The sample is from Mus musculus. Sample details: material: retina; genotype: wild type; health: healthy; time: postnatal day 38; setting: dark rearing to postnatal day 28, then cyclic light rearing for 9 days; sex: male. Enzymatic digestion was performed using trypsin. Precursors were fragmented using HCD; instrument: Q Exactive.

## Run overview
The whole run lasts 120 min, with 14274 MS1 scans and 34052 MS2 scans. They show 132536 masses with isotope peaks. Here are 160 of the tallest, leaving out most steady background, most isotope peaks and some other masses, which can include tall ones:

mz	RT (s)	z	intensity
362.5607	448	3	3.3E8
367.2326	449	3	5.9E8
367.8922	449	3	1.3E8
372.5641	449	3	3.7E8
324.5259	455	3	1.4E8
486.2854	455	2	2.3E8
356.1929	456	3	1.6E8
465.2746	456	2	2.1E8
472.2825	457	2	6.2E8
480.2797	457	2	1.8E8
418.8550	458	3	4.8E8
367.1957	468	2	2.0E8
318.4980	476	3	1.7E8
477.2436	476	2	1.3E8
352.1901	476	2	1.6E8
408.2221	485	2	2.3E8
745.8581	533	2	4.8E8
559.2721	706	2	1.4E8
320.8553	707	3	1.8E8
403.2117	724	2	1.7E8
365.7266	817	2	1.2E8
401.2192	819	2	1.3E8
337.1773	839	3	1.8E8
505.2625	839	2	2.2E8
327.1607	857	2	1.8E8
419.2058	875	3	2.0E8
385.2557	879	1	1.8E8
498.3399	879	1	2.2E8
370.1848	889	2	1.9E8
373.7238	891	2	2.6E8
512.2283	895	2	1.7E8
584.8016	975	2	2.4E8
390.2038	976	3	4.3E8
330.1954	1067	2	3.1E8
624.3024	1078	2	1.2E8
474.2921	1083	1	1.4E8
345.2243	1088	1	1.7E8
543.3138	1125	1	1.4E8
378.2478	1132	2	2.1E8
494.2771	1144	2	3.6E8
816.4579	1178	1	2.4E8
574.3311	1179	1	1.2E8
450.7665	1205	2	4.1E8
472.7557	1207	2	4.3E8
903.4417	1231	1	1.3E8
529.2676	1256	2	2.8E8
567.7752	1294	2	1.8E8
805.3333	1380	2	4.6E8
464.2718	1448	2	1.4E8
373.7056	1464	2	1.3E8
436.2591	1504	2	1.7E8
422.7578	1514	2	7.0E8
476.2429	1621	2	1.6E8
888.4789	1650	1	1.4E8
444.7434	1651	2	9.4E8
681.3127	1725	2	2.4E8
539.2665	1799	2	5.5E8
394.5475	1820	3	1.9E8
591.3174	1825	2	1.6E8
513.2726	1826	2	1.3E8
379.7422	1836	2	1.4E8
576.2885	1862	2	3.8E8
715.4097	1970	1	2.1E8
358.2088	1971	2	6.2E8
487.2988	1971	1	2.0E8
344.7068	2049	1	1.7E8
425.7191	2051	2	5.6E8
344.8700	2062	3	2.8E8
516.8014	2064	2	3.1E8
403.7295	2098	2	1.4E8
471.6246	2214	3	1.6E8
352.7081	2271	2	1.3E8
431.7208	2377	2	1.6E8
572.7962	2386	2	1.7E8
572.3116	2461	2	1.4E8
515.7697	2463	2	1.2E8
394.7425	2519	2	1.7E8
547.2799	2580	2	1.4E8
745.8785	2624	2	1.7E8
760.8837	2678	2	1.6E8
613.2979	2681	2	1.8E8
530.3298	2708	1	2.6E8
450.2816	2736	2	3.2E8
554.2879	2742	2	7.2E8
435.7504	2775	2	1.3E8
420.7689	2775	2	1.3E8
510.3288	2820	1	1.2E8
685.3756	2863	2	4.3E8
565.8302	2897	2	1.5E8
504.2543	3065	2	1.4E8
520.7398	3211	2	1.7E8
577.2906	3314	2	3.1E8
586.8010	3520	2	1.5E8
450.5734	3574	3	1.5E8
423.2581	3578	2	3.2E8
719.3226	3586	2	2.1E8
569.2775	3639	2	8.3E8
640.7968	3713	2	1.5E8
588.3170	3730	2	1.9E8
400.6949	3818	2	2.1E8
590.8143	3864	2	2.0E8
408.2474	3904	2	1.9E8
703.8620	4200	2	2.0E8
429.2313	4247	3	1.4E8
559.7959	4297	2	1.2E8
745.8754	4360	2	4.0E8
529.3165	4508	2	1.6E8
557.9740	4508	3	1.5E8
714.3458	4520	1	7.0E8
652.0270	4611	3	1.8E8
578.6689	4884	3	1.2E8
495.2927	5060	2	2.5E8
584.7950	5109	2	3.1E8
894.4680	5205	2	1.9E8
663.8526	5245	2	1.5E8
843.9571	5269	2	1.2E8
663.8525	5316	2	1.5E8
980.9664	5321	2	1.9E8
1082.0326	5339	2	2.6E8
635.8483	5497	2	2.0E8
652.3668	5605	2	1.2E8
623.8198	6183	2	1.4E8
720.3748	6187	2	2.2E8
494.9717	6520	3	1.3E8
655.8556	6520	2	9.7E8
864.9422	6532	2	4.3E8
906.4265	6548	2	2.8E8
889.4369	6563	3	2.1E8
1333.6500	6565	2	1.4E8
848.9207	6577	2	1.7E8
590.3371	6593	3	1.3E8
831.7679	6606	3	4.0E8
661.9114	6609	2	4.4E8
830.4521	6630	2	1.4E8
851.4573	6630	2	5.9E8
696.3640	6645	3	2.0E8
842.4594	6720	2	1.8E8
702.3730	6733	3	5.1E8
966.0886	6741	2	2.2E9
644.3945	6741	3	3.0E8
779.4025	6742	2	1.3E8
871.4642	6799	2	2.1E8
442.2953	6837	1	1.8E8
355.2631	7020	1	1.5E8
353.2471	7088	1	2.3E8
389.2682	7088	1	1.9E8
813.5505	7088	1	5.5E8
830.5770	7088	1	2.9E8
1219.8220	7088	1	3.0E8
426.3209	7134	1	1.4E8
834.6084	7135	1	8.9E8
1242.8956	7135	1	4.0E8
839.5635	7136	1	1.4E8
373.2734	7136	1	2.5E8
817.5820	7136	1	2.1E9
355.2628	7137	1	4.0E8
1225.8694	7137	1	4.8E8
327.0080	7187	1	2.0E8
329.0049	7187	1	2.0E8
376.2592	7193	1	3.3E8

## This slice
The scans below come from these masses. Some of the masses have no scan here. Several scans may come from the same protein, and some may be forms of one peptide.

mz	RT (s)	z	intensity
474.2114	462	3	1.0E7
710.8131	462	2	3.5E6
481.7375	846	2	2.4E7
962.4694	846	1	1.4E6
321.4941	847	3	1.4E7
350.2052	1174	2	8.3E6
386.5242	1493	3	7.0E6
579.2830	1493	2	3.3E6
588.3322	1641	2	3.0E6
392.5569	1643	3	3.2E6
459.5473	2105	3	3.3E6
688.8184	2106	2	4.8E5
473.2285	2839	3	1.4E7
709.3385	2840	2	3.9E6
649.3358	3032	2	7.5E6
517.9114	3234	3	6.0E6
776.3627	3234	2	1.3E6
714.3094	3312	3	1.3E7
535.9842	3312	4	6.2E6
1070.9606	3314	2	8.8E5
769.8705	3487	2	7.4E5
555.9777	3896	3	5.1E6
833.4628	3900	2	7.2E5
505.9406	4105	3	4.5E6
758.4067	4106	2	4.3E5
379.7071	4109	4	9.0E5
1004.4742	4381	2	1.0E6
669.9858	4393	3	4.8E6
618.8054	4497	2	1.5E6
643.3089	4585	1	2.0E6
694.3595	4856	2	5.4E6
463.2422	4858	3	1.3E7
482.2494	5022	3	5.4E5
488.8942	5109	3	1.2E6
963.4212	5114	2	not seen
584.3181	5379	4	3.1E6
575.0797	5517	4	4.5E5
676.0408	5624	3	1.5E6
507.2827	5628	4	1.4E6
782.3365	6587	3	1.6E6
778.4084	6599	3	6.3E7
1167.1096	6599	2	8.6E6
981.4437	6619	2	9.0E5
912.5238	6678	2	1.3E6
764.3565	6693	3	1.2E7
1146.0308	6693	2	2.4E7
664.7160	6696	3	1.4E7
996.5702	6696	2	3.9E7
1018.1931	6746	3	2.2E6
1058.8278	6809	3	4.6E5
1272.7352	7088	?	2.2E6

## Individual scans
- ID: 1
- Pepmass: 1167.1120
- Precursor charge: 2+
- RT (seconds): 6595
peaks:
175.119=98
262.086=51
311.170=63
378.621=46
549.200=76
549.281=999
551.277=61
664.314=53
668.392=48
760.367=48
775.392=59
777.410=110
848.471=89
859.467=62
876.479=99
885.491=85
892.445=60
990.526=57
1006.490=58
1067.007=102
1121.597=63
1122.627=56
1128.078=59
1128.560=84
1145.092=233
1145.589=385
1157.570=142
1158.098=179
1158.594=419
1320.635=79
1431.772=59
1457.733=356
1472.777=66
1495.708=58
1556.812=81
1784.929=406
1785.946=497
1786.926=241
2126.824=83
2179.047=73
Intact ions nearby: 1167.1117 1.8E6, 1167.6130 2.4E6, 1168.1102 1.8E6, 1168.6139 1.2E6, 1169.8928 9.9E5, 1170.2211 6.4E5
Assigned peaks:
mz,ion
175.119,y1
262.086,internal-TC[Carbamidomethyl]
311.170,internal-PNV
549.281,y4
664.314,y5
760.367,b7-NH3
777.410,b7
876.479,b8
1158.098,precursor-H2O 2+
1158.594,precursor-NH3 2+
1457.733,y13
1556.812,y14
1784.929,b17
1785.946,b17 M+1
Sequences that fit:
#1 LTGMAFRVPTPNVSVVDLTC[Carbamidomethyl]R - 0.90
Source protein: Glyceraldehyde-3-phosphate dehydrogenase (Gapdh, P16858) (or a close relative)

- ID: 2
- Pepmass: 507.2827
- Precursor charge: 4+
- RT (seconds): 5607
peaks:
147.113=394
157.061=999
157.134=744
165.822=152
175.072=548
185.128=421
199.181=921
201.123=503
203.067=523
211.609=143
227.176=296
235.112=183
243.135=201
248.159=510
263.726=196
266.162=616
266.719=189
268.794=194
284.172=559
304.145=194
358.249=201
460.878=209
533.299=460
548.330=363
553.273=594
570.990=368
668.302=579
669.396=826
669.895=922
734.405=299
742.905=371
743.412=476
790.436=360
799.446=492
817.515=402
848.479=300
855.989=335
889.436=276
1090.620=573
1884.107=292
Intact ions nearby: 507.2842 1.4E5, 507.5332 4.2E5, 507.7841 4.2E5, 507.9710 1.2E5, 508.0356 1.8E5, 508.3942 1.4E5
Assigned peaks:
mz,ion
147.113,y1
175.072,a2
203.067,b2
266.162,y2-H2O
284.172,y2
533.299,y14 3+
553.273,y5
570.990,y15 3+
668.302,y6
742.905,y13 2+
743.412,y13 2+ M+1
790.436,y14-H2O 2+
799.446,y14 2+
855.989,y15 2+
Sequences that fit:
#1 SDILLSLRPLHIDGPDHK - 0.90
Source protein: Beta-crystallin B3 (Crybb3, Q9JJU9)

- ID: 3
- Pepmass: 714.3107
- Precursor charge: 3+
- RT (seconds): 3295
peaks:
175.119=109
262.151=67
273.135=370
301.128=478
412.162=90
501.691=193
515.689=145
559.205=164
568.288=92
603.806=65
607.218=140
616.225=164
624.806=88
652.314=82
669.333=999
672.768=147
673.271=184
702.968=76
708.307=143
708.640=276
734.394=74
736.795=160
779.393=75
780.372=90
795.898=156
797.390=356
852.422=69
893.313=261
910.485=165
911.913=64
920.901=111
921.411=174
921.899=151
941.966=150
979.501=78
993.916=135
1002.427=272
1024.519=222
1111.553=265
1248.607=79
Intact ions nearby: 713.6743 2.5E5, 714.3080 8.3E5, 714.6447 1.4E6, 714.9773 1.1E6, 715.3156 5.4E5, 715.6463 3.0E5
Assigned peaks:
mz,ion
175.119,y1
262.151,y2
273.135,a2
301.128,b2
412.162,b3-H2O
515.689,b8 2+
559.205,b9 2+
607.218,b10-H2O 2+
616.225,b10 2+
624.806,y10 2+
652.314,y5-NH3
669.333,y5
672.768,b11 2+
673.271,b11 2+ M+1
708.307,precursor-H2O 3+
708.640,precursor-NH3 3+
736.795,b12 2+
779.393,y6-H2O
780.372,y6-NH3
797.390,y6
893.313,b7
910.485,y7
920.901,y15 2+
993.916,y16-NH3 2+
1002.427,y16 2+
1024.519,y8
1111.553,y9
1248.607,y10
Sequences that fit:
#1 HYEC[Carbamidomethyl]STDHSNLQPYFSR - 0.99
Source protein: Gamma-crystallin D (Crygd, P04342) (or a close relative)

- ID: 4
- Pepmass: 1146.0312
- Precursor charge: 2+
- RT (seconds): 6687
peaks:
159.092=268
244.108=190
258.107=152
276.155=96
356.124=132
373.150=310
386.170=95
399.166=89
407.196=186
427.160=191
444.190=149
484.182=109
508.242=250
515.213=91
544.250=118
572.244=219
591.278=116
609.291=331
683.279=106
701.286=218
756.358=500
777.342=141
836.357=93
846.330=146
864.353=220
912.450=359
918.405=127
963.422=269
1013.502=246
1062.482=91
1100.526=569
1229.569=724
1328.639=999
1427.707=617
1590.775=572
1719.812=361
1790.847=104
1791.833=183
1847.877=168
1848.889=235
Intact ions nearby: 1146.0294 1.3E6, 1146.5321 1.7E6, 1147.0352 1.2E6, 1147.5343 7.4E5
Assigned peaks:
mz,ion
159.092,imm(W)
244.108,b2
258.107,internal-GEA
276.155,y2
373.150,b3
407.196,y3
444.190,b4
508.242,y4
544.250,a6
572.244,b6
591.278,y5-H2O
609.291,y5
683.279,b7-H2O
701.286,b7
756.358,y6
836.357,a8
864.353,b8
912.450,y8
963.422,b9
1013.502,y9
1062.482,b10
1100.526,y10
1229.569,y11
1328.639,y12
1427.707,y13
1590.775,y14
1719.812,y15
1790.847,y16
1847.877,y17
1848.889,y17 M+1
Sequences that fit:
#1 WGEAGAEYVVESTGVFTTMEK - 0.99
Source protein: Glyceraldehyde-3-phosphate dehydrogenase (Gapdh, P16858)

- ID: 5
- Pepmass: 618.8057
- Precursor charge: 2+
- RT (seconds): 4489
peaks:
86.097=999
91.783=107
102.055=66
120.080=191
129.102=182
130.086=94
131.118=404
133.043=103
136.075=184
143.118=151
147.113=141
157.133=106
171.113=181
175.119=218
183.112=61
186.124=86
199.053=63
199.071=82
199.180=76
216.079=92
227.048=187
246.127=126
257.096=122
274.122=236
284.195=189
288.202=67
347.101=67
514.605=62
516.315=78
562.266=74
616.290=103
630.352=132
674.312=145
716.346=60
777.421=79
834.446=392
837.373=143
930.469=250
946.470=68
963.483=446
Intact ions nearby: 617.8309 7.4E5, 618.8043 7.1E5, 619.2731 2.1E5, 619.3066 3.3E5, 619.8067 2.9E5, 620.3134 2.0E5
Assigned peaks:
mz,ion
86.097,imm(L/I)
102.055,imm(E)
120.080,imm(F)
133.043,imm(C(cam))
175.119,y1
246.127,a2
274.122,b2
288.202,y2
347.101,internal-C[Carbamidomethyl]EG
516.315,y4
562.266,y9 2+
630.352,y5
777.421,y6
834.446,y7
946.470,y8-NH3
963.483,y8
Sequences that fit:
#1 LC[Carbamidomethyl]EGFNEVLR - 0.99
Source protein: Coiled-coil-helix-coiled-coil-helix domain-containing protein 2 (Chchd2, Q9D1L0)

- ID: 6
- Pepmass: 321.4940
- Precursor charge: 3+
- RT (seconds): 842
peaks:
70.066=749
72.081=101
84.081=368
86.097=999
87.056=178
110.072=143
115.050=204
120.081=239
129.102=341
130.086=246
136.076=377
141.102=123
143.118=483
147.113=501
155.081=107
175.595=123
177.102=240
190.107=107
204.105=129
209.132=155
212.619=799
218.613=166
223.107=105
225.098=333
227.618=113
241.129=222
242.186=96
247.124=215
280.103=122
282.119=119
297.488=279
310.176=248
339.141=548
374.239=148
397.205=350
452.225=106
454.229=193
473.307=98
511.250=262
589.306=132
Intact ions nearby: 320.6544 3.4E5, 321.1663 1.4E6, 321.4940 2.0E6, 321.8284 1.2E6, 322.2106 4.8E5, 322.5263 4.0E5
Assigned peaks:
mz,ion
84.081,imm(K-NH3)
86.097,imm(L/I)
87.056,internal-GG-CO
110.072,imm(H)
115.050,internal-GG
129.102,y1-H2O
130.086,y1-NH3
136.076,imm(Y)
147.113,y1
218.613,y4-H2O 2+
225.098,b2
227.618,y4 2+
247.124,y5-H2O 2+
282.119,b3
310.176,y2
339.141,b4
397.205,y3
452.225,b5
454.229,y4
511.250,y5
Sequences that fit:
#1 SHGGLGGSYK - 0.99
Source protein: Beta-crystallin B3 (Crybb3, Q9JJU9)

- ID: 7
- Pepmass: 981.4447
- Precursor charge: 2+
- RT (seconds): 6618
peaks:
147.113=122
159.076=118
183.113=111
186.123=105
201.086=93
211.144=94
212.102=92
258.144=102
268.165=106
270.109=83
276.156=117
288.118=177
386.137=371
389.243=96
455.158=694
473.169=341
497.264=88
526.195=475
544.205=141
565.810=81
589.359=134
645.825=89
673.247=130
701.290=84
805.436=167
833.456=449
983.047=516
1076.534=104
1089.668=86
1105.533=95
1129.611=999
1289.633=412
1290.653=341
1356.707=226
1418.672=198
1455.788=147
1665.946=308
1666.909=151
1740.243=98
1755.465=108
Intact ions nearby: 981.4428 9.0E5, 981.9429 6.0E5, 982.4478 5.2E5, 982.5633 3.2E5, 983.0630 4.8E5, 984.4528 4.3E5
Assigned peaks:
mz,ion
147.113,y1
159.076,internal-SA
201.086,internal-AE
212.102,internal-PN
258.144,y2-H2O
270.109,internal-SAE-H2O
276.156,y2
288.118,internal-SAE
386.137,b3
389.243,y3
455.158,b4-H2O
473.169,b4
526.195,b5-H2O
544.205,b5
589.359,y5
673.247,b6
805.436,y7
1129.611,y10
1289.633,y11
1418.672,y12
Sequences that fit:
#1 C[Pyro-carbamidomethyl]ELSAEC[Carbamidomethyl]PNLTDSLLEK - 0.70
#2 something else - 0.30
Source protein: Beta-crystallin B3 (Crybb3, Q9JJU9), if the peptide is right

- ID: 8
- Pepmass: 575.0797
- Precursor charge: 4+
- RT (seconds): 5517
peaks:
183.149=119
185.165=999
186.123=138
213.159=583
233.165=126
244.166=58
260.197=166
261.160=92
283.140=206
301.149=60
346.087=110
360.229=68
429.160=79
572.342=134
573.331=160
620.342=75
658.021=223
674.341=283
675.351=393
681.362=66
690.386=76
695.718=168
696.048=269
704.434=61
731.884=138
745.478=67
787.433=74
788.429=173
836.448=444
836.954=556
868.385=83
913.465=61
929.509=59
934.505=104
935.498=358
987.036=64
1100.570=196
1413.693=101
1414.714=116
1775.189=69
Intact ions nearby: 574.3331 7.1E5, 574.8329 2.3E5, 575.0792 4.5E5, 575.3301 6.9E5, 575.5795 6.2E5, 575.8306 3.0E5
Assigned peaks:
mz,ion
185.165,a2
186.123,internal-GK
213.159,b2
233.165,internal-IF-CO
260.197,y2
261.160,internal-IF
429.160,internal-DPTN[Deamidated]
572.342,internal-PITIF
573.331,y5
658.021,y17 3+
681.362,y11 2+
695.718,y18 3+
696.048,y18 3+ M+1
704.434,b7-H2O
731.884,y12 2+
788.429,y13 2+
836.954,y14 2+
929.509,y16 2+
Sequences that fit:
#1 LVINGKPITIFQERDPTN[Deamidated]IK - 0.30
#2 LVINGKPITIFQ[Deamidated]ERDPTNIK - 0.10
#3 something else - 0.60
Positional isomers that this scan does not fully resolve.
Source protein: Glyceraldehyde-3-phosphate dehydrogenase (Gapdh, P16858), if the peptide is right

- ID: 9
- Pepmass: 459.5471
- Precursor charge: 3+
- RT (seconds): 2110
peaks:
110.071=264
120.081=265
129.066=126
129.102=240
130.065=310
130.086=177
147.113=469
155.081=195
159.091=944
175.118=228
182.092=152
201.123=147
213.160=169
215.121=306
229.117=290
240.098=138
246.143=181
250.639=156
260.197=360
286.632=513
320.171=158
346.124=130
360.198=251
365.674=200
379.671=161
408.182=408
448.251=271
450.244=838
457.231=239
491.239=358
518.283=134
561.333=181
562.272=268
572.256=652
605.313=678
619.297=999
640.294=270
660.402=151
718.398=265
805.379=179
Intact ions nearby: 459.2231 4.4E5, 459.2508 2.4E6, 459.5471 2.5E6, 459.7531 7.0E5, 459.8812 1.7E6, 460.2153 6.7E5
Assigned peaks:
mz,ion
110.071,imm(H)
129.066,internal-GA
159.091,imm(W)
175.118,y1
229.117,b3 2+
286.632,b4 2+
320.171,b2
360.198,y3
379.671,b5 2+
408.182,b6 2+
457.231,b3
491.239,y4
562.272,y5
572.256,b4
619.297,y6
805.379,y7
Sequences that fit:
#1 RYHDWGAMNAR - 0.99
Source protein: Gamma-crystallin D (Crygd, P04342) (or a close relative)

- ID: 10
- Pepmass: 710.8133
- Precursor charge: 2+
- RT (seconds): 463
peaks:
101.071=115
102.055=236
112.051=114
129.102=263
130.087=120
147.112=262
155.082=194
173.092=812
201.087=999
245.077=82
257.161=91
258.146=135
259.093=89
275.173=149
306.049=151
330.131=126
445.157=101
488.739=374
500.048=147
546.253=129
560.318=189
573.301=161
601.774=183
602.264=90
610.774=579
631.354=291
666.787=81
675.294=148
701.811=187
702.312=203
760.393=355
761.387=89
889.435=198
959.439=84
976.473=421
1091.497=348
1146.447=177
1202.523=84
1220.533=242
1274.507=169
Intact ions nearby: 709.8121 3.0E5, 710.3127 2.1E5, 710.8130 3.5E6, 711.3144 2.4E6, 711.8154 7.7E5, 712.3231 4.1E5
Assigned peaks:
mz,ion
101.071,imm(Q)
102.055,imm(E)
129.102,y1-H2O
130.087,y1-NH3
147.112,y1
173.092,a2
201.087,b2
245.077,internal-ED
257.161,y2-H2O
258.146,y2-NH3
259.093,internal-EE
275.173,y2
330.131,b3
445.157,b4
488.739,y8 2+
546.253,y9 2+
560.318,y4
601.774,y10-H2O 2+
602.264,y10-NH3 2+
610.774,y10 2+
631.354,y5
666.787,y11-NH3 2+
675.294,y11 2+
701.811,precursor-H2O 2+
702.312,precursor-NH3 2+
760.393,y6
889.435,y7
959.439,y8-NH3
976.473,y8
1091.497,y9
1146.447,b10
1202.523,y10-H2O
1220.533,y10
1274.507,b11
Sequences that fit:
#1 AEEDSEEAREQK - 0.99
Source protein: Hsp90 co-chaperone Cdc37 (Cdc37, Q61081)

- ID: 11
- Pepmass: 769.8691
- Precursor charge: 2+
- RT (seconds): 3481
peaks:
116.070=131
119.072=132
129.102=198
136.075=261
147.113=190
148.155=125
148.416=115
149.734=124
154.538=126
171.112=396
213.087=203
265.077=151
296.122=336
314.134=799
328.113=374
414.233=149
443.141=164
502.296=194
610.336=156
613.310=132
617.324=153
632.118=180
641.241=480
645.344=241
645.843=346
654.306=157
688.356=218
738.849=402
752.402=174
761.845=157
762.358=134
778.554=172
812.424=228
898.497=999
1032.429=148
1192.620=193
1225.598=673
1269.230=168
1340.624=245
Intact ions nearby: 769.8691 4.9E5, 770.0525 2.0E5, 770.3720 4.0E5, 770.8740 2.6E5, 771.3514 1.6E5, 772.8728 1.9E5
Assigned peaks:
mz,ion
129.102,y1-H2O
147.113,y1
171.112,a2
213.087,internal-DP
296.122,b3-H2O
314.134,b3
328.113,internal-DPD
443.141,internal-DPDD
502.296,y4
613.310,y11 2+
617.324,y5
641.241,b6
688.356,y6
898.497,y8
1225.598,y11
1340.624,y12
Sequences that fit:
#1 PTDPDDPLADQNIK - 0.99
Source protein: Pre-mRNA-splicing factor RBM22 (Rbm22, Q8BHS3)

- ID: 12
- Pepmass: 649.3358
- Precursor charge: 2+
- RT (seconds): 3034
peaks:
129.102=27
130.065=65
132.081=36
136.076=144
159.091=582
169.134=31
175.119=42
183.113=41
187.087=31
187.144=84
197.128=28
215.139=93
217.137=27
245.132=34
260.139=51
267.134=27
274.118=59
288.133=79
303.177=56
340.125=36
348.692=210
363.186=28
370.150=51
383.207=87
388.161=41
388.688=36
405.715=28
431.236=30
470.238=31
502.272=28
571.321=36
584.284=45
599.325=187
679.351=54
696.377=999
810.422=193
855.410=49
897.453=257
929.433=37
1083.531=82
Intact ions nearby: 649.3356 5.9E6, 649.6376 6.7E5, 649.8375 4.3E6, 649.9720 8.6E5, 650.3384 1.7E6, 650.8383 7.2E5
Assigned peaks:
mz,ion
159.091,imm(W)
175.119,y1
187.144,a2
197.128,b2-H2O
215.139,b2
260.139,internal-TW-CO
274.118,internal-WS
288.133,internal-TW
303.177,y3
348.692,y7 2+
370.150,internal-WSN-H2O
383.207,b3-H2O
388.161,internal-WSN
405.715,y8 2+
431.236,y4
470.238,b4-H2O
502.272,y5
584.284,b5-H2O
599.325,y6
679.351,y7-NH3
696.377,y7
810.422,y8
897.453,y9
1083.531,y10
Sequences that fit:
#1 ITWSNPPAQGAR - 0.99
Source protein: Aspartate aminotransferase, cytoplasmic (Got1, P05201)

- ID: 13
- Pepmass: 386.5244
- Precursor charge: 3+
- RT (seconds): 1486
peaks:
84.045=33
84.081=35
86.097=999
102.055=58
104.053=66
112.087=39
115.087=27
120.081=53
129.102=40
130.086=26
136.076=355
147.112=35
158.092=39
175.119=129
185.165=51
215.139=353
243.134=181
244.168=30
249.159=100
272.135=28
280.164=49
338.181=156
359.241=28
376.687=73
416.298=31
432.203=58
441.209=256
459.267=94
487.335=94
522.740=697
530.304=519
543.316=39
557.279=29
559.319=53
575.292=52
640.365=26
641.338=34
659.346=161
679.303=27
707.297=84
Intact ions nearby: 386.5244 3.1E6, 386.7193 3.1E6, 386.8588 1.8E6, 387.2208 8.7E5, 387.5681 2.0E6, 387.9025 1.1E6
Assigned peaks:
mz,ion
84.045,imm(E-H2O)
86.097,imm(L/I)
102.055,imm(E)
112.087,imm(R-NH3)
136.076,imm(Y)
158.092,y1-NH3
175.119,y1
249.159,a2
338.181,y2
376.687,y5 2+
432.203,y6-H2O 2+
441.209,y6 2+
522.740,y7 2+
Sequences that fit:
#1 LYEREEYR - 0.99
Source protein: Gamma-crystallin D (Crygd, P04342)

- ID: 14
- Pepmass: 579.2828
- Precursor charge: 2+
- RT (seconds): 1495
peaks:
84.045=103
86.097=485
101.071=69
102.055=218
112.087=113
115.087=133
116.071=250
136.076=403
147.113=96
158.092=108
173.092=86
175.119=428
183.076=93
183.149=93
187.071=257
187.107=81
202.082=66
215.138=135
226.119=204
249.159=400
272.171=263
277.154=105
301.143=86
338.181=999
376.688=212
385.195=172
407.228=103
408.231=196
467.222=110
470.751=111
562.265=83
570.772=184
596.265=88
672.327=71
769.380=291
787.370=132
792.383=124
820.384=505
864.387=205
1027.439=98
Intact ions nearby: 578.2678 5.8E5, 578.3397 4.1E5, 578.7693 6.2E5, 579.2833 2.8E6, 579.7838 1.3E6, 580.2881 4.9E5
Same neutral mass as scan 13, in a different charge state and at about the same time. Recurring here: scan 13's y1, y2 and y5 2+.
Assigned peaks:
mz,ion
84.045,imm(E-H2O)
86.097,imm(L/I)
102.055,imm(E)
112.087,imm(R-NH3)
136.076,imm(Y)
158.092,y1-NH3
175.119,y1
249.159,a2
277.154,b2
338.181,y2
376.688,y5 2+
467.222,y3
570.772,precursor-NH3 2+
596.265,y4
792.383,a6
820.384,b6
864.387,y6-NH3
1027.439,y7-NH3
Sequences that fit:
#1 LYEREEYR - 0.99
Source protein: Gamma-crystallin D (Crygd, P04342)

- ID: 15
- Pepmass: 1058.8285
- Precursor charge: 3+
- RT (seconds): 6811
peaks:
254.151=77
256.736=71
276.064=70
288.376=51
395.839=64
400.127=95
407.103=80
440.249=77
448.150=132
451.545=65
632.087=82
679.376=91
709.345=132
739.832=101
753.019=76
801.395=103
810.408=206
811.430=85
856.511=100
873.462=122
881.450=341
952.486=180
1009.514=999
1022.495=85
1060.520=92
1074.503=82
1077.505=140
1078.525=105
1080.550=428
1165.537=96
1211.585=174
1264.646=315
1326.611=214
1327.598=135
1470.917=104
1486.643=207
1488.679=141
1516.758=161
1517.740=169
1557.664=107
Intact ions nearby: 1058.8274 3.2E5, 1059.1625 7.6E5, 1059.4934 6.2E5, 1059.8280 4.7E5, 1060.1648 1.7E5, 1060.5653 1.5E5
Assigned peaks:
mz,ion
254.151,internal-GPV
276.064,internal-C[Carbamidomethyl]D
407.103,internal-C[Carbamidomethyl]DM
448.150,internal-TAC[Carbamidomethyl]D
679.376,y5
709.345,b14 2+
810.408,y6
881.450,y7
952.486,y8
1009.514,y9
1077.505,b10
1080.550,y10
1211.585,y11
1326.611,y12
1486.643,y13
1516.758,b15
1557.664,y14
Sequences that fit:
#1 ESTFGYVHGVSGPVVTAC[Carbamidomethyl]DMAGAAMYELVR - 0.90
Source protein: V-type proton ATPase catalytic subunit A (Atp6v1a, P50516)

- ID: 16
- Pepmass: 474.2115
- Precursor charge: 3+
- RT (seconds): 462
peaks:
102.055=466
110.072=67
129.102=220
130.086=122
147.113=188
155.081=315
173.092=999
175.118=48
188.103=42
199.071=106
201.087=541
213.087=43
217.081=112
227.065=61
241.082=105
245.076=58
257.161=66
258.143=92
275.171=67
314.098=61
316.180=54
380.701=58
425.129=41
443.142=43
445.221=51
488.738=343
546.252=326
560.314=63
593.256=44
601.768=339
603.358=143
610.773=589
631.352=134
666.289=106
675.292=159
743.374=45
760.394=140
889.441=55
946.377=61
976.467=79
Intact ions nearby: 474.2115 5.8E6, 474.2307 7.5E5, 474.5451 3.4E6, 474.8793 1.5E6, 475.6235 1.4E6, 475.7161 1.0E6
Same neutral mass as scan 10, at another charge and at about the same time. Shared peaks include scan 10's y5, y6, y7, y8, y8 2+, y9 2+, y10 2+ and y11 2+.
Assigned peaks:
mz,ion
102.055,imm(E)
129.102,y1-H2O
130.086,y1-NH3
147.113,y1
173.092,a2
199.071,internal-SE-H2O
201.087,b2
217.081,internal-SE
227.065,internal-ED-H2O
245.076,internal-ED
257.161,y2-H2O
258.143,y2-NH3
275.171,y2
316.180,y5 2+
380.701,y6 2+
445.221,y7 2+
488.738,y8 2+
546.252,y9 2+
560.314,y4
601.768,y10-H2O 2+
610.773,y10 2+
631.352,y5
666.289,y11-H2O 2+
675.292,y11 2+
743.374,y6-NH3
760.394,y6
889.441,y7
976.467,y8
Sequences that fit:
#1 AEEDSEEAREQK - 0.99
Source protein: Hsp90 co-chaperone Cdc37 (Cdc37, Q61081)

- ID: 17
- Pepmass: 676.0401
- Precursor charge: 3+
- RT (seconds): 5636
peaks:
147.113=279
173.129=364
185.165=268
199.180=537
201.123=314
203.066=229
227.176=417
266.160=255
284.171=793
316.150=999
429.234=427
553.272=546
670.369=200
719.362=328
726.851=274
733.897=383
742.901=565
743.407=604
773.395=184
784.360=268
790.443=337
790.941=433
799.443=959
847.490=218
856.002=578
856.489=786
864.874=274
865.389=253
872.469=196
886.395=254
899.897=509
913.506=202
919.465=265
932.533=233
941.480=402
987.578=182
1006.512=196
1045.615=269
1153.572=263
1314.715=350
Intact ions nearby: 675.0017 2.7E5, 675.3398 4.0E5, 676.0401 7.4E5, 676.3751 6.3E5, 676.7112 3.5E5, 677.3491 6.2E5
Same neutral mass as scan 2, at another charge and at about the same time. The peaks in common include scan 2's b2, y1, y2, y5, y13 2+ and y14 2+.
Assigned peaks:
mz,ion
147.113,y1
173.129,internal-LS-CO
199.180,internal-IL-CO
201.123,internal-LS
203.066,b2
227.176,internal-IL
266.160,y2-H2O
284.171,y2
316.150,b3
429.234,b4
553.272,y5
670.369,precursor-NH3 3+
733.897,y13-H2O 2+
742.901,y13 2+
743.407,y13 2+ M+1
790.443,y14-H2O 2+
790.941,y14-H2O 2+ M+1
799.443,y14 2+
Sequences that fit:
#1 SDILLSLRPLHIDGPDHK - 0.90
Source protein: Beta-crystallin B3 (Crybb3, Q9JJU9)

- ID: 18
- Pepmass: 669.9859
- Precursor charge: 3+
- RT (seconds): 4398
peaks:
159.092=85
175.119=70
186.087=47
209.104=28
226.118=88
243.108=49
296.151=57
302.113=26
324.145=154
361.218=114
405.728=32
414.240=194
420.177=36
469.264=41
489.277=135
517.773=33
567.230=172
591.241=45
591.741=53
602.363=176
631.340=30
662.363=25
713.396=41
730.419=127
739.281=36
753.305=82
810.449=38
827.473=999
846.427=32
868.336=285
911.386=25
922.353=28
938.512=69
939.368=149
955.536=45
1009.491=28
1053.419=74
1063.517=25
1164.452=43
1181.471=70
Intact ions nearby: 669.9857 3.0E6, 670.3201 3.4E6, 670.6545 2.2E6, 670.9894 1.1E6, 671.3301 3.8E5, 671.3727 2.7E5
Assigned peaks:
mz,ion
159.092,imm(W)
175.119,y1
186.087,internal-AN
226.118,internal-QP
243.108,internal-NQ
296.151,a2
302.113,internal-WD
324.145,b2
361.218,y3
405.728,y7-NH3 2+
414.240,y7 2+
420.177,b3-H2O
469.264,y8-H2O 2+
489.277,y4
567.230,b4
591.241,b9 2+
591.741,b9 2+ M+1
602.363,y5
713.396,y6-NH3
730.419,y6
753.305,b5
810.449,y7-NH3
827.473,y7
868.336,b6
922.353,b7-NH3
938.512,y8-NH3
939.368,b7
955.536,y8
1053.419,b8
1164.452,b9-NH3
1181.471,b9
Sequences that fit:
#1 HWNEWDANQPQLQSVR - 0.99
Source protein: Beta-crystallin B3 (Crybb3, Q9JJU9)

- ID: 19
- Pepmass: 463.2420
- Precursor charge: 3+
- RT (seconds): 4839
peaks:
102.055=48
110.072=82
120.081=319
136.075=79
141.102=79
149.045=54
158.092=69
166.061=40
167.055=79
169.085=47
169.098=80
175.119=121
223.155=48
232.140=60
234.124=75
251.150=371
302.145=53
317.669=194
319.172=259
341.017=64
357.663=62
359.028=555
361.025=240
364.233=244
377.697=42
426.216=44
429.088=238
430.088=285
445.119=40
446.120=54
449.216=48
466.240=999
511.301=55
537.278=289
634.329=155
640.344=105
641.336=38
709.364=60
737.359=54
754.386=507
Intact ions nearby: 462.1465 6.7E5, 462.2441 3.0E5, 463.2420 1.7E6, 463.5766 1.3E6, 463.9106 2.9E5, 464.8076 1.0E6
Assigned peaks:
mz,ion
102.055,imm(E)
110.072,imm(H)
120.081,imm(F)
141.102,internal-PA-CO
158.092,y1-NH3
169.098,internal-PA
175.119,y1
223.155,a2
232.140,y2
251.150,b2
302.145,y3-NH3
317.669,y6 2+
319.172,y3
364.233,b3
377.697,b6 2+
449.216,y4-NH3
466.240,y4
511.301,b4
537.278,y5
634.329,y6
640.344,b5
737.359,b6-NH3
754.386,b6
Sequences that fit:
#1 LHLFENPAFSGR - 0.99
Source protein: Beta-crystallin B3 (Crybb3, Q9JJU9)

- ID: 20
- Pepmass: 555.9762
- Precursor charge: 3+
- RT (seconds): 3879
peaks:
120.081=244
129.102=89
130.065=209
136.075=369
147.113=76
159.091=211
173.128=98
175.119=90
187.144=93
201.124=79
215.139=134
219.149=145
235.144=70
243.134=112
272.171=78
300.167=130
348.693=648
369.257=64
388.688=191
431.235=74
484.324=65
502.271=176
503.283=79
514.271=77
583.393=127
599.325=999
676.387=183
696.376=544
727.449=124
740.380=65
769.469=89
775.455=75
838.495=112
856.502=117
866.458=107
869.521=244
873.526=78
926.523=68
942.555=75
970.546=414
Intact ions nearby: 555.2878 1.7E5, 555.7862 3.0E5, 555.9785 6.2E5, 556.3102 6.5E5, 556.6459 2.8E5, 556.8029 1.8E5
Compared with scan 12, the neutral mass is about 368.25 Da heavier. Shared peaks include that scan's y1, y4, y5, y6, y7 and y7 2+. Moved by the same mass: that scan's b2 to 583.393 (b5 here).
Assigned peaks:
mz,ion
159.091,imm(W)
175.119,y1
187.144,internal-IT-CO
215.139,internal-IT
300.167,y6 2+
348.693,y7 2+
369.257,b3
431.235,y4
502.271,y5
583.393,b5
599.325,y6
696.376,y7
769.469,b6
838.495,b7-H2O
856.502,b7
942.555,a8
970.546,b8
Sequences that fit:
#1 IVRITWSNPPAQGAR - 0.99
Source protein: Aspartate aminotransferase, cytoplasmic (Got1, P05201)

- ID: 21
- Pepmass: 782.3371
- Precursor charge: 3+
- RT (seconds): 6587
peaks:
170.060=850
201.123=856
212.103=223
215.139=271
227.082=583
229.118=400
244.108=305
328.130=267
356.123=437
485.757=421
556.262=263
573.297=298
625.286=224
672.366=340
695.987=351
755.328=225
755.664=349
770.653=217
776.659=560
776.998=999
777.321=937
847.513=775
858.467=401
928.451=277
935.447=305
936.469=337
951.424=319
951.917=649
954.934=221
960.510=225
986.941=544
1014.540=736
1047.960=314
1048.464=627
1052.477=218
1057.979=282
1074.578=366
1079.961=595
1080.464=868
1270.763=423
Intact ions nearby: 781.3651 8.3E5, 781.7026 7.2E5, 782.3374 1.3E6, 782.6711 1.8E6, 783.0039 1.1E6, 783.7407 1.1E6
Assigned peaks:
mz,ion
212.103,y3 2+
244.108,b2
625.286,y5
755.328,y6-NH3
776.659,precursor-NH3 3+
776.998,precursor-NH3 3+ M+1
928.451,y8
951.424,y17 2+
951.917,y17 2+ M+1
954.934,y18-CH4SO 2+
986.941,y18 2+
1079.961,y20 2+
1080.464,y20 2+ M+1
Sequences that fit:
#1 WGEAGAEYVVESTGVFTTM[Oxidation]EK with a calcium ion in place of two protons (+37.947 Da); the site is not settled - 0.40
#2 something else - 0.60
Source protein: Glyceraldehyde-3-phosphate dehydrogenase (Gapdh, P16858), if the peptide is right

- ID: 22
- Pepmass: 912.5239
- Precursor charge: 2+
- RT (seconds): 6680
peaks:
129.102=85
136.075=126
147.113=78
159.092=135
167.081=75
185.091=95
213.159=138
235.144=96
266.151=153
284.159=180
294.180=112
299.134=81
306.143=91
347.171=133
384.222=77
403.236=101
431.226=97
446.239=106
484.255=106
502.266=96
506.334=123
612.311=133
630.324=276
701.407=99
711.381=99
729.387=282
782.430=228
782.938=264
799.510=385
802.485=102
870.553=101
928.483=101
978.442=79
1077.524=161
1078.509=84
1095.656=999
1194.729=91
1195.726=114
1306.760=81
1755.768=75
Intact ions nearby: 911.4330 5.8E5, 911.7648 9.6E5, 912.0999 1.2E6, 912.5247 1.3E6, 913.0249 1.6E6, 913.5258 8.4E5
Assigned peaks:
mz,ion
129.102,y1-H2O
147.113,y1
167.081,b2-H2O
185.091,b2
213.159,internal-VL
266.151,b3-H2O
284.159,b3
294.180,y2
347.171,internal-FAQ
403.236,a4
431.226,b4
446.239,internal-VFAQ
484.255,b5-H2O
502.266,b5
506.334,y4
612.311,b6-H2O
630.324,b6
711.381,b7-H2O
729.387,b7
799.510,y7
870.553,y8
1095.656,y10
1194.729,y11
1195.726,y11 M+1
Sequences that fit:
#1 PSVFAQVPQAPPVLVFK - 0.99
Source protein: Aspartate aminotransferase, cytoplasmic (Got1, P05201)

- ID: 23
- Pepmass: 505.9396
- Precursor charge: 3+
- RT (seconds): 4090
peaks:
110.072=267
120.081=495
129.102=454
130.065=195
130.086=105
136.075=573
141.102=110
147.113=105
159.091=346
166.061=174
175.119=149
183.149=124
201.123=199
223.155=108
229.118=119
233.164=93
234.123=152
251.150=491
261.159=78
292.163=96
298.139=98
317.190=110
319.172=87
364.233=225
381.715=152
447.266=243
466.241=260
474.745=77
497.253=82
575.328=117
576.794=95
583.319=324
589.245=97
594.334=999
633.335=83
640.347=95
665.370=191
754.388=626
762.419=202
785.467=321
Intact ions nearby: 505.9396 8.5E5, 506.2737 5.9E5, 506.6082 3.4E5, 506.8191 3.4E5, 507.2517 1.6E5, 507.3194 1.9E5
Compared with scan 19, this peptide measures about 128.09 Da heavier. Shared peaks include that scan's b2, b3, b5 and b6. Shifted by that mass, divided by the ion's charge: scan 19's y3 to 447.266 (y4 here), y4 to 594.334 (y5 here), y5 to 665.370 (y6 here), y6 to 762.419 (y7 here), y6 2+ to 381.715 (y7 2+ here).
Assigned peaks:
mz,ion
110.072,imm(H)
120.081,imm(F)
129.102,y1-H2O
130.086,y1-NH3
147.113,y1
223.155,a2
233.164,internal-LF-CO
251.150,b2
261.159,internal-LF
364.233,b3
381.715,y7 2+
447.266,y4
576.794,y10 2+
594.334,y5
633.335,y11 2+
640.347,b5
665.370,y6
754.388,b6
762.419,y7
Sequences that fit:
#1 LHLFENPAFSGRK - 0.99
Source protein: Beta-crystallin B3 (Crybb3, Q9JJU9)

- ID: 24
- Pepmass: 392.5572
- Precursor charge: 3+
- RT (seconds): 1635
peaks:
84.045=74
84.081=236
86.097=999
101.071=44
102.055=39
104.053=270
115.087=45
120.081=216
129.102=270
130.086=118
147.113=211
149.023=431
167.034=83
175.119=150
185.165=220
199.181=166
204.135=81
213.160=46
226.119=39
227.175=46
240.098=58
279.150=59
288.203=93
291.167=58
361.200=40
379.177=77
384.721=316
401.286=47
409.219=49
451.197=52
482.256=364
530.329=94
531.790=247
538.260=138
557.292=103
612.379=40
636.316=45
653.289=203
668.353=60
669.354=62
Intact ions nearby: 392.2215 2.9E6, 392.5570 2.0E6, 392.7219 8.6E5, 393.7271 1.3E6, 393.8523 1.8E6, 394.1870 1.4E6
Assigned peaks:
mz,ion
84.081,imm(K-NH3)
86.097,imm(L/I)
129.102,y1-H2O
130.086,y1-NH3
147.113,y1
185.165,a2
204.135,y2
213.160,b2
291.167,y3
451.197,y4
482.256,y9 2+
531.790,y10 2+
612.379,b6
Sequences that fit:
#1 LVTRAAIC[Carbamidomethyl]SGK - 0.99
Source protein: Glyceraldehyde-3-phosphate dehydrogenase (Gapdh, P16858)

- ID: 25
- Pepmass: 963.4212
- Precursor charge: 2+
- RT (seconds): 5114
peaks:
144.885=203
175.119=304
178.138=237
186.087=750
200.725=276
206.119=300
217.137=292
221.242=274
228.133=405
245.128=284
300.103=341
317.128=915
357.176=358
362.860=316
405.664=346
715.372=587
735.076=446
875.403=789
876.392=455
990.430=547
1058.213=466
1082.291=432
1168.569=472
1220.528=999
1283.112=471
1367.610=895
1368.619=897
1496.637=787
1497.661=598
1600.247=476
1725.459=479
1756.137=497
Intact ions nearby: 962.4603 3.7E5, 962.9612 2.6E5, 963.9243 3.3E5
Assigned peaks:
mz,ion
175.119,y1
186.087,b2
300.103,b3-NH3
317.128,b3
357.176,internal-LQD
715.372,y6
875.403,y7
990.430,y8
1220.528,y10
1496.637,y12
Sequences that fit:
#1 GQMIEFTEDC[Carbamidomethyl]PSLQDR - 0.99
Source protein: Gamma-crystallin D (Crygd, P04342)

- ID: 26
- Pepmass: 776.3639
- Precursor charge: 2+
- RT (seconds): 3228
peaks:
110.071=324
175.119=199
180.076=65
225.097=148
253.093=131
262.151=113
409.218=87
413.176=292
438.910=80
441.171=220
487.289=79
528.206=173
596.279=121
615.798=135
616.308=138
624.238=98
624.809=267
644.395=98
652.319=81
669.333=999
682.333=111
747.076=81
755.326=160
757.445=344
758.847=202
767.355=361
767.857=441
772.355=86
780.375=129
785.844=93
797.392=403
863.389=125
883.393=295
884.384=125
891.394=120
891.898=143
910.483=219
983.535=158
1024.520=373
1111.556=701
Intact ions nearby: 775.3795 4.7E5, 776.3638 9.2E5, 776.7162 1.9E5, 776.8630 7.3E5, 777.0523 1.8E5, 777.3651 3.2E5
Against scan 3, the neutral mass is about 589.20 Da lighter. Recurring here: scan 3's y1, y2, y5, y6, y7, y8, y9 and y10 2+.
Assigned peaks:
mz,ion
110.071,imm(H)
175.119,y1
225.097,internal-HS
253.093,internal-DH
262.151,y2
409.218,y3
413.176,a4
441.171,b4
528.206,b5
615.798,y10-H2O 2+
616.308,y10-NH3 2+
624.238,b6-H2O
624.809,y10 2+
652.319,y5-NH3
669.333,y5
682.333,y11 2+
755.326,b7
767.355,precursor-H2O 2+
767.857,precursor-NH3 2+
780.375,y6-NH3
797.392,y6
883.393,b8
910.483,y7
1024.520,y8
1111.556,y9
Sequences that fit:
#1 STDHSNLQPYFSR - 0.99
Source protein: Gamma-crystallin D (Crygd, P04342) (or a close relative)

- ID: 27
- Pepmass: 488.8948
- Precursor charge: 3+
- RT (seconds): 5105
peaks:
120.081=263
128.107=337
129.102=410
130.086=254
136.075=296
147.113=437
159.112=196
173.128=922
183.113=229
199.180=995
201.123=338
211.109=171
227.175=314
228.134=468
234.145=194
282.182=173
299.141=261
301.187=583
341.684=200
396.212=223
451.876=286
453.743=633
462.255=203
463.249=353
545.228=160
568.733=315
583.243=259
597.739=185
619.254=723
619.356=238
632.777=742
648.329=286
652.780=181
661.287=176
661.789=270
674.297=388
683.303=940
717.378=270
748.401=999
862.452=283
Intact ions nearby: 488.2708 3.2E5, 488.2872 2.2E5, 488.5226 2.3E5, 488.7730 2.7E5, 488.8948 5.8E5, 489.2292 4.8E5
Assigned peaks:
mz,ion
120.081,imm(F)
129.102,y1-H2O
130.086,y1-NH3
136.075,imm(Y)
147.113,y1
173.128,a2
183.113,b2-H2O
201.123,b2
282.182,b3-H2O
463.249,b4
583.243,y9 2+
632.777,y10 2+
674.297,y11-H2O 2+
683.303,y11 2+
Sequences that fit:
#1 VTVYELENFQGK with a calcium ion in place of two protons (+37.947 Da) (unlocalised) - 0.40
#2 something else - 0.60
Source protein: Beta-crystallin B3 (Crybb3, Q9JJU9), if the peptide is right

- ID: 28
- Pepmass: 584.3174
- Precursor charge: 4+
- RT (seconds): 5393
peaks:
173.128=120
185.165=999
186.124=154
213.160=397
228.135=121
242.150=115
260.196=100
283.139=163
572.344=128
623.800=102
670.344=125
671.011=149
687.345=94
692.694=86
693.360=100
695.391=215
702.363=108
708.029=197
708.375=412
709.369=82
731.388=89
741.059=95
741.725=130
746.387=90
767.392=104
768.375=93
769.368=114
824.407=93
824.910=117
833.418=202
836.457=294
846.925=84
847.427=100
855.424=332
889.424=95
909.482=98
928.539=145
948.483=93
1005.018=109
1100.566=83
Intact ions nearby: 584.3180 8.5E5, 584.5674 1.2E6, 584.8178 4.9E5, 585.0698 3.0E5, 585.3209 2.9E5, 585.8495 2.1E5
Assigned peaks: none
Sequences that fit: unassigned

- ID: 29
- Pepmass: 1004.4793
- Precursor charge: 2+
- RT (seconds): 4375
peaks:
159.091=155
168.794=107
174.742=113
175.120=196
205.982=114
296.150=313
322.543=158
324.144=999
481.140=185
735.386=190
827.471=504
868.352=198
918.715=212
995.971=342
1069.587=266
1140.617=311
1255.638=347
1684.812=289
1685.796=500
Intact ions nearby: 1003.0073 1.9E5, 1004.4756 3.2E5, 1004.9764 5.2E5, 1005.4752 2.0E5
The same neutral mass as scan 18, at another charge and at about the same time. The peaks in common include scan 18's b2, b6, y1 and y7.
Assigned peaks:
mz,ion
159.091,imm(W)
175.120,y1
296.150,a2
324.144,b2
827.471,y7
868.352,b6
995.971,precursor-NH3 2+
1069.587,y9
1140.617,y10
1255.638,y11
1684.812,y14
Sequences that fit:
#1 HWNEWDANQPQLQSVR - 0.90
Source protein: Beta-crystallin B3 (Crybb3, Q9JJU9)

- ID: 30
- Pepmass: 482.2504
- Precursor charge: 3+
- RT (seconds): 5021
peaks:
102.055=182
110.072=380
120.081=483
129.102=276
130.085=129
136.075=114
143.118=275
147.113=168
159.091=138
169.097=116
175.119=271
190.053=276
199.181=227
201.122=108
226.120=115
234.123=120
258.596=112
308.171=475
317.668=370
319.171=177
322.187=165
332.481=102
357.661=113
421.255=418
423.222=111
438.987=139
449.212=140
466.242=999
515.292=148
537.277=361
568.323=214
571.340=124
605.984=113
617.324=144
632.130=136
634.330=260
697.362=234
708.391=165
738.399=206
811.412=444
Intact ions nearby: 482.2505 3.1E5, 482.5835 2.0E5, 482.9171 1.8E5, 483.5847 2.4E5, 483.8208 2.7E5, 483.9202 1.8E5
Assigned peaks:
mz,ion
102.055,imm(E)
110.072,imm(H)
120.081,imm(F)
143.118,a1
169.097,internal-PA
175.119,y1
308.171,b2
317.668,y6 2+
319.171,y3
421.255,b3
449.212,y4-NH3
466.242,y4
537.277,y5
568.323,b4
634.330,y6
697.362,b5
811.412,b6
Sequences that fit:
#1 [Carbamidomethyl]-LHLFENPAFSGR - 0.45
#2 LH[Carbamidomethyl]LFENPAFSGR - 0.25
#3 something else - 0.30
Positional isomers that this scan does not fully resolve.
Source protein: Beta-crystallin B3 (Crybb3, Q9JJU9), if the peptide is right

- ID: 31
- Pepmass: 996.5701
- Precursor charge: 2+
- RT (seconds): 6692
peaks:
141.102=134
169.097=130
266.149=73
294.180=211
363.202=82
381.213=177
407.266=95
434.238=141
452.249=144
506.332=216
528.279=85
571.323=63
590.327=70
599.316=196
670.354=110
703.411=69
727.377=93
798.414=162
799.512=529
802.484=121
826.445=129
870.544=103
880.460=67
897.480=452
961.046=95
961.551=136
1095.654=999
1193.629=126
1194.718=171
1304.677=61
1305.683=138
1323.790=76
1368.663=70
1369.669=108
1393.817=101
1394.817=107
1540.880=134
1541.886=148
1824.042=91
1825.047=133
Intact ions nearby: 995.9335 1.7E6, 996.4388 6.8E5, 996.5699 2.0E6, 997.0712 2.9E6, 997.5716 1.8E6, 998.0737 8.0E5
Against scan 22, the neutral mass is about 168.09 Da heavier. Recurring here: that scan's y2, y4, y7, y8, y10 and y11. Moved by the same mass: that scan's b3 to 452.249 (b5 here), b4 to 599.316 (b6 here), b5 to 670.354 (b7 here), b6 to 798.414 (b8 here), b7 to 897.480 (b9 here).
Assigned peaks:
mz,ion
141.102,a2
169.097,b2
266.149,b3
294.180,y2
381.213,internal-PPSV
407.266,internal-PPVL
434.238,b5-H2O
452.249,b5
506.332,y4
528.279,internal-PPSVF
571.323,a6
590.327,internal-PQAPPV
599.316,b6
670.354,b7
798.414,b8
799.512,y7
870.544,y8
880.460,b9-NH3
897.480,b9
961.046,y18 2+
961.551,y18 2+ M+1
1095.654,y10
1193.629,b12
1194.718,y11
1393.817,y13
1394.817,y13 M+1
1540.880,y14
1541.886,y14 M+1
1824.042,y17
1825.047,y17 M+1
Sequences that fit:
#1 APPSVFAQVPQAPPVLVFK - 0.98
Source protein: Aspartate aminotransferase, cytoplasmic (Got1, P05201)

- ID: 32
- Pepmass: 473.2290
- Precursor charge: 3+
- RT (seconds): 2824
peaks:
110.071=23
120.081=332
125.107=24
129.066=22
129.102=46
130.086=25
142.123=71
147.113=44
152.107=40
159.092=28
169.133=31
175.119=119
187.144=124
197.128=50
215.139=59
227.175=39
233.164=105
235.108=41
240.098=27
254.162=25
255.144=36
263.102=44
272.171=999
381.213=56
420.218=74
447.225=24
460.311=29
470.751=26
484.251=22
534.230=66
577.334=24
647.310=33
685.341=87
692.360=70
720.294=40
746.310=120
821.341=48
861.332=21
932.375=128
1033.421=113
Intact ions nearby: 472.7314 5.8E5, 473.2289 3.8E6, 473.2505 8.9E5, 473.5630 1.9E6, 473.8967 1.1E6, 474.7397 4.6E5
Assigned peaks:
mz,ion
120.081,imm(F)
175.119,y1
187.144,a2
197.128,b2-H2O
215.139,b2
235.108,internal-DF-CO
254.162,y2-H2O
255.144,y2-NH3
263.102,internal-DF
272.171,y2
484.251,y4
534.230,internal-DFRD
Sequences that fit:
#1 LTADFRDDPDPR - 0.90
Source protein: Aspartate aminotransferase, cytoplasmic (Got1, P05201)

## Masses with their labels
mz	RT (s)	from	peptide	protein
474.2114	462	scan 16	AEEDSEEAREQK	Cdc37
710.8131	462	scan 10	AEEDSEEAREQK	Cdc37
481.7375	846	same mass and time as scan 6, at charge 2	SHGGLGGSYK	Crybb3
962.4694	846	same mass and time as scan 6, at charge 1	SHGGLGGSYK	Crybb3
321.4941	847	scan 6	SHGGLGGSYK	Crybb3
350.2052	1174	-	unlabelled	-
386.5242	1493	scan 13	LYEREEYR	Crygd
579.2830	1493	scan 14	LYEREEYR	Crygd
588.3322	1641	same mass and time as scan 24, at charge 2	LVTRAAIC[Carbamidomethyl]SGK	Gapdh
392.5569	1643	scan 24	LVTRAAIC[Carbamidomethyl]SGK	Gapdh
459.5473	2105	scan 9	RYHDWGAMNAR	Crygd (or a close relative)
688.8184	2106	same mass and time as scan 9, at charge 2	RYHDWGAMNAR	Crygd (or a close relative)
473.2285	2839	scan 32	LTADFRDDPDPR	Got1
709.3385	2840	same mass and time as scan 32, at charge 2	LTADFRDDPDPR	Got1
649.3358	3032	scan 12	ITWSNPPAQGAR	Got1
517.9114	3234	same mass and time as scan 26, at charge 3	STDHSNLQPYFSR	Crygd (or a close relative)
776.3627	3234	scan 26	STDHSNLQPYFSR	Crygd (or a close relative)
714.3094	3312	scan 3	HYEC[Carbamidomethyl]STDHSNLQPYFSR	Crygd (or a close relative)
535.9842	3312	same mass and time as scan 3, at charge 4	HYEC[Carbamidomethyl]STDHSNLQPYFSR	Crygd (or a close relative)
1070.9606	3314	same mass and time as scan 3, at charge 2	HYEC[Carbamidomethyl]STDHSNLQPYFSR	Crygd (or a close relative)
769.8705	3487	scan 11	PTDPDDPLADQNIK	Rbm22
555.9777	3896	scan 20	IVRITWSNPPAQGAR	Got1
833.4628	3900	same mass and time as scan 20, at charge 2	IVRITWSNPPAQGAR	Got1
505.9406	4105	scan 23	LHLFENPAFSGRK	Crybb3
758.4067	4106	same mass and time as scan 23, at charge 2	LHLFENPAFSGRK	Crybb3
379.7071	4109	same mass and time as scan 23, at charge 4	LHLFENPAFSGRK	Crybb3
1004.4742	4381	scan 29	HWNEWDANQPQLQSVR	Crybb3
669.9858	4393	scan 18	HWNEWDANQPQLQSVR	Crybb3
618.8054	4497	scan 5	LC[Carbamidomethyl]EGFNEVLR	Chchd2
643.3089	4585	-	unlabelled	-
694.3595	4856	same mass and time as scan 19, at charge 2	LHLFENPAFSGR	Crybb3
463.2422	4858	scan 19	LHLFENPAFSGR	Crybb3
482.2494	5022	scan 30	[Carbamidomethyl]-LHLFENPAFSGR (only a guess)	Crybb3, if the peptide is right
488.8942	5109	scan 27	VTVYELENFQGK, carrying a calcium ion in place of two protons (+37.947 Da) at an undetermined site (only a guess)	Crybb3, if the peptide is right
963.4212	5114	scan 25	GQMIEFTEDC[Carbamidomethyl]PSLQDR	Crygd
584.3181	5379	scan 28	unlabelled	-
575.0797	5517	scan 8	LVINGKPITIFQERDPTN[Deamidated]IK (only a guess)	Gapdh, if the peptide is right
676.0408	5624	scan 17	SDILLSLRPLHIDGPDHK	Crybb3
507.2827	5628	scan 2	SDILLSLRPLHIDGPDHK	Crybb3
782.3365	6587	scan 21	WGEAGAEYVVESTGVFTTM[Oxidation]EK and a calcium ion in place of two protons (+37.947 Da), position not fixed by the fragments (only a guess)	Gapdh, if the peptide is right
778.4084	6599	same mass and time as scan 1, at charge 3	LTGMAFRVPTPNVSVVDLTC[Carbamidomethyl]R	Gapdh (or a close relative)
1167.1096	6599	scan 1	LTGMAFRVPTPNVSVVDLTC[Carbamidomethyl]R	Gapdh (or a close relative)
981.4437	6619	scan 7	C[Pyro-carbamidomethyl]ELSAEC[Carbamidomethyl]PNLTDSLLEK (uncertain)	Crybb3, if the peptide is right
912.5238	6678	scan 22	PSVFAQVPQAPPVLVFK	Got1
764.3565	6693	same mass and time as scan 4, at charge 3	WGEAGAEYVVESTGVFTTMEK	Gapdh
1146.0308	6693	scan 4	WGEAGAEYVVESTGVFTTMEK	Gapdh
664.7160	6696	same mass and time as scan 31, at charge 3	APPSVFAQVPQAPPVLVFK	Got1
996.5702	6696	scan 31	APPSVFAQVPQAPPVLVFK	Got1
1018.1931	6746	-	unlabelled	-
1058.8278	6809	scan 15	ESTFGYVHGVSGPVVTAC[Carbamidomethyl]DMAGAAMYELVR	Atp6v1a
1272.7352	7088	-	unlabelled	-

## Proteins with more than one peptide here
- Scans 1, 4 and 24: 3 peptides of Glyceraldehyde-3-phosphate dehydrogenase (Gapdh, P16858). These scans cover residues 15-25, 85-105 and 226-246 of its 333 residues. 1 of the peptides could also come from a close relative. Scans 8 and 21 may belong here too.
- Scans 2, 6, 17, 18, 19, 23 and 29: 5 peptides of Beta-crystallin B3 (Crybb3, Q9JJU9). These scans cover residues 16-25, 98-128 and 180-195 of its 211 residues. Scans 7, 27 and 30 may belong here too.
- Scans 3, 9, 13, 14, 25 and 26: 5 peptides of Gamma-crystallin D (Crygd, P04342). These scans cover residues 16-32, 92-115 and 153-163 of its 174 residues. 3 of the peptides could also come from a close relative.
- Scans 12, 20, 22, 31 and 32: 5 peptides of Aspartate aminotransferase, cytoplasmic (Got1, P05201). These scans cover residues 2-32 and 291-305 of its 413 residues.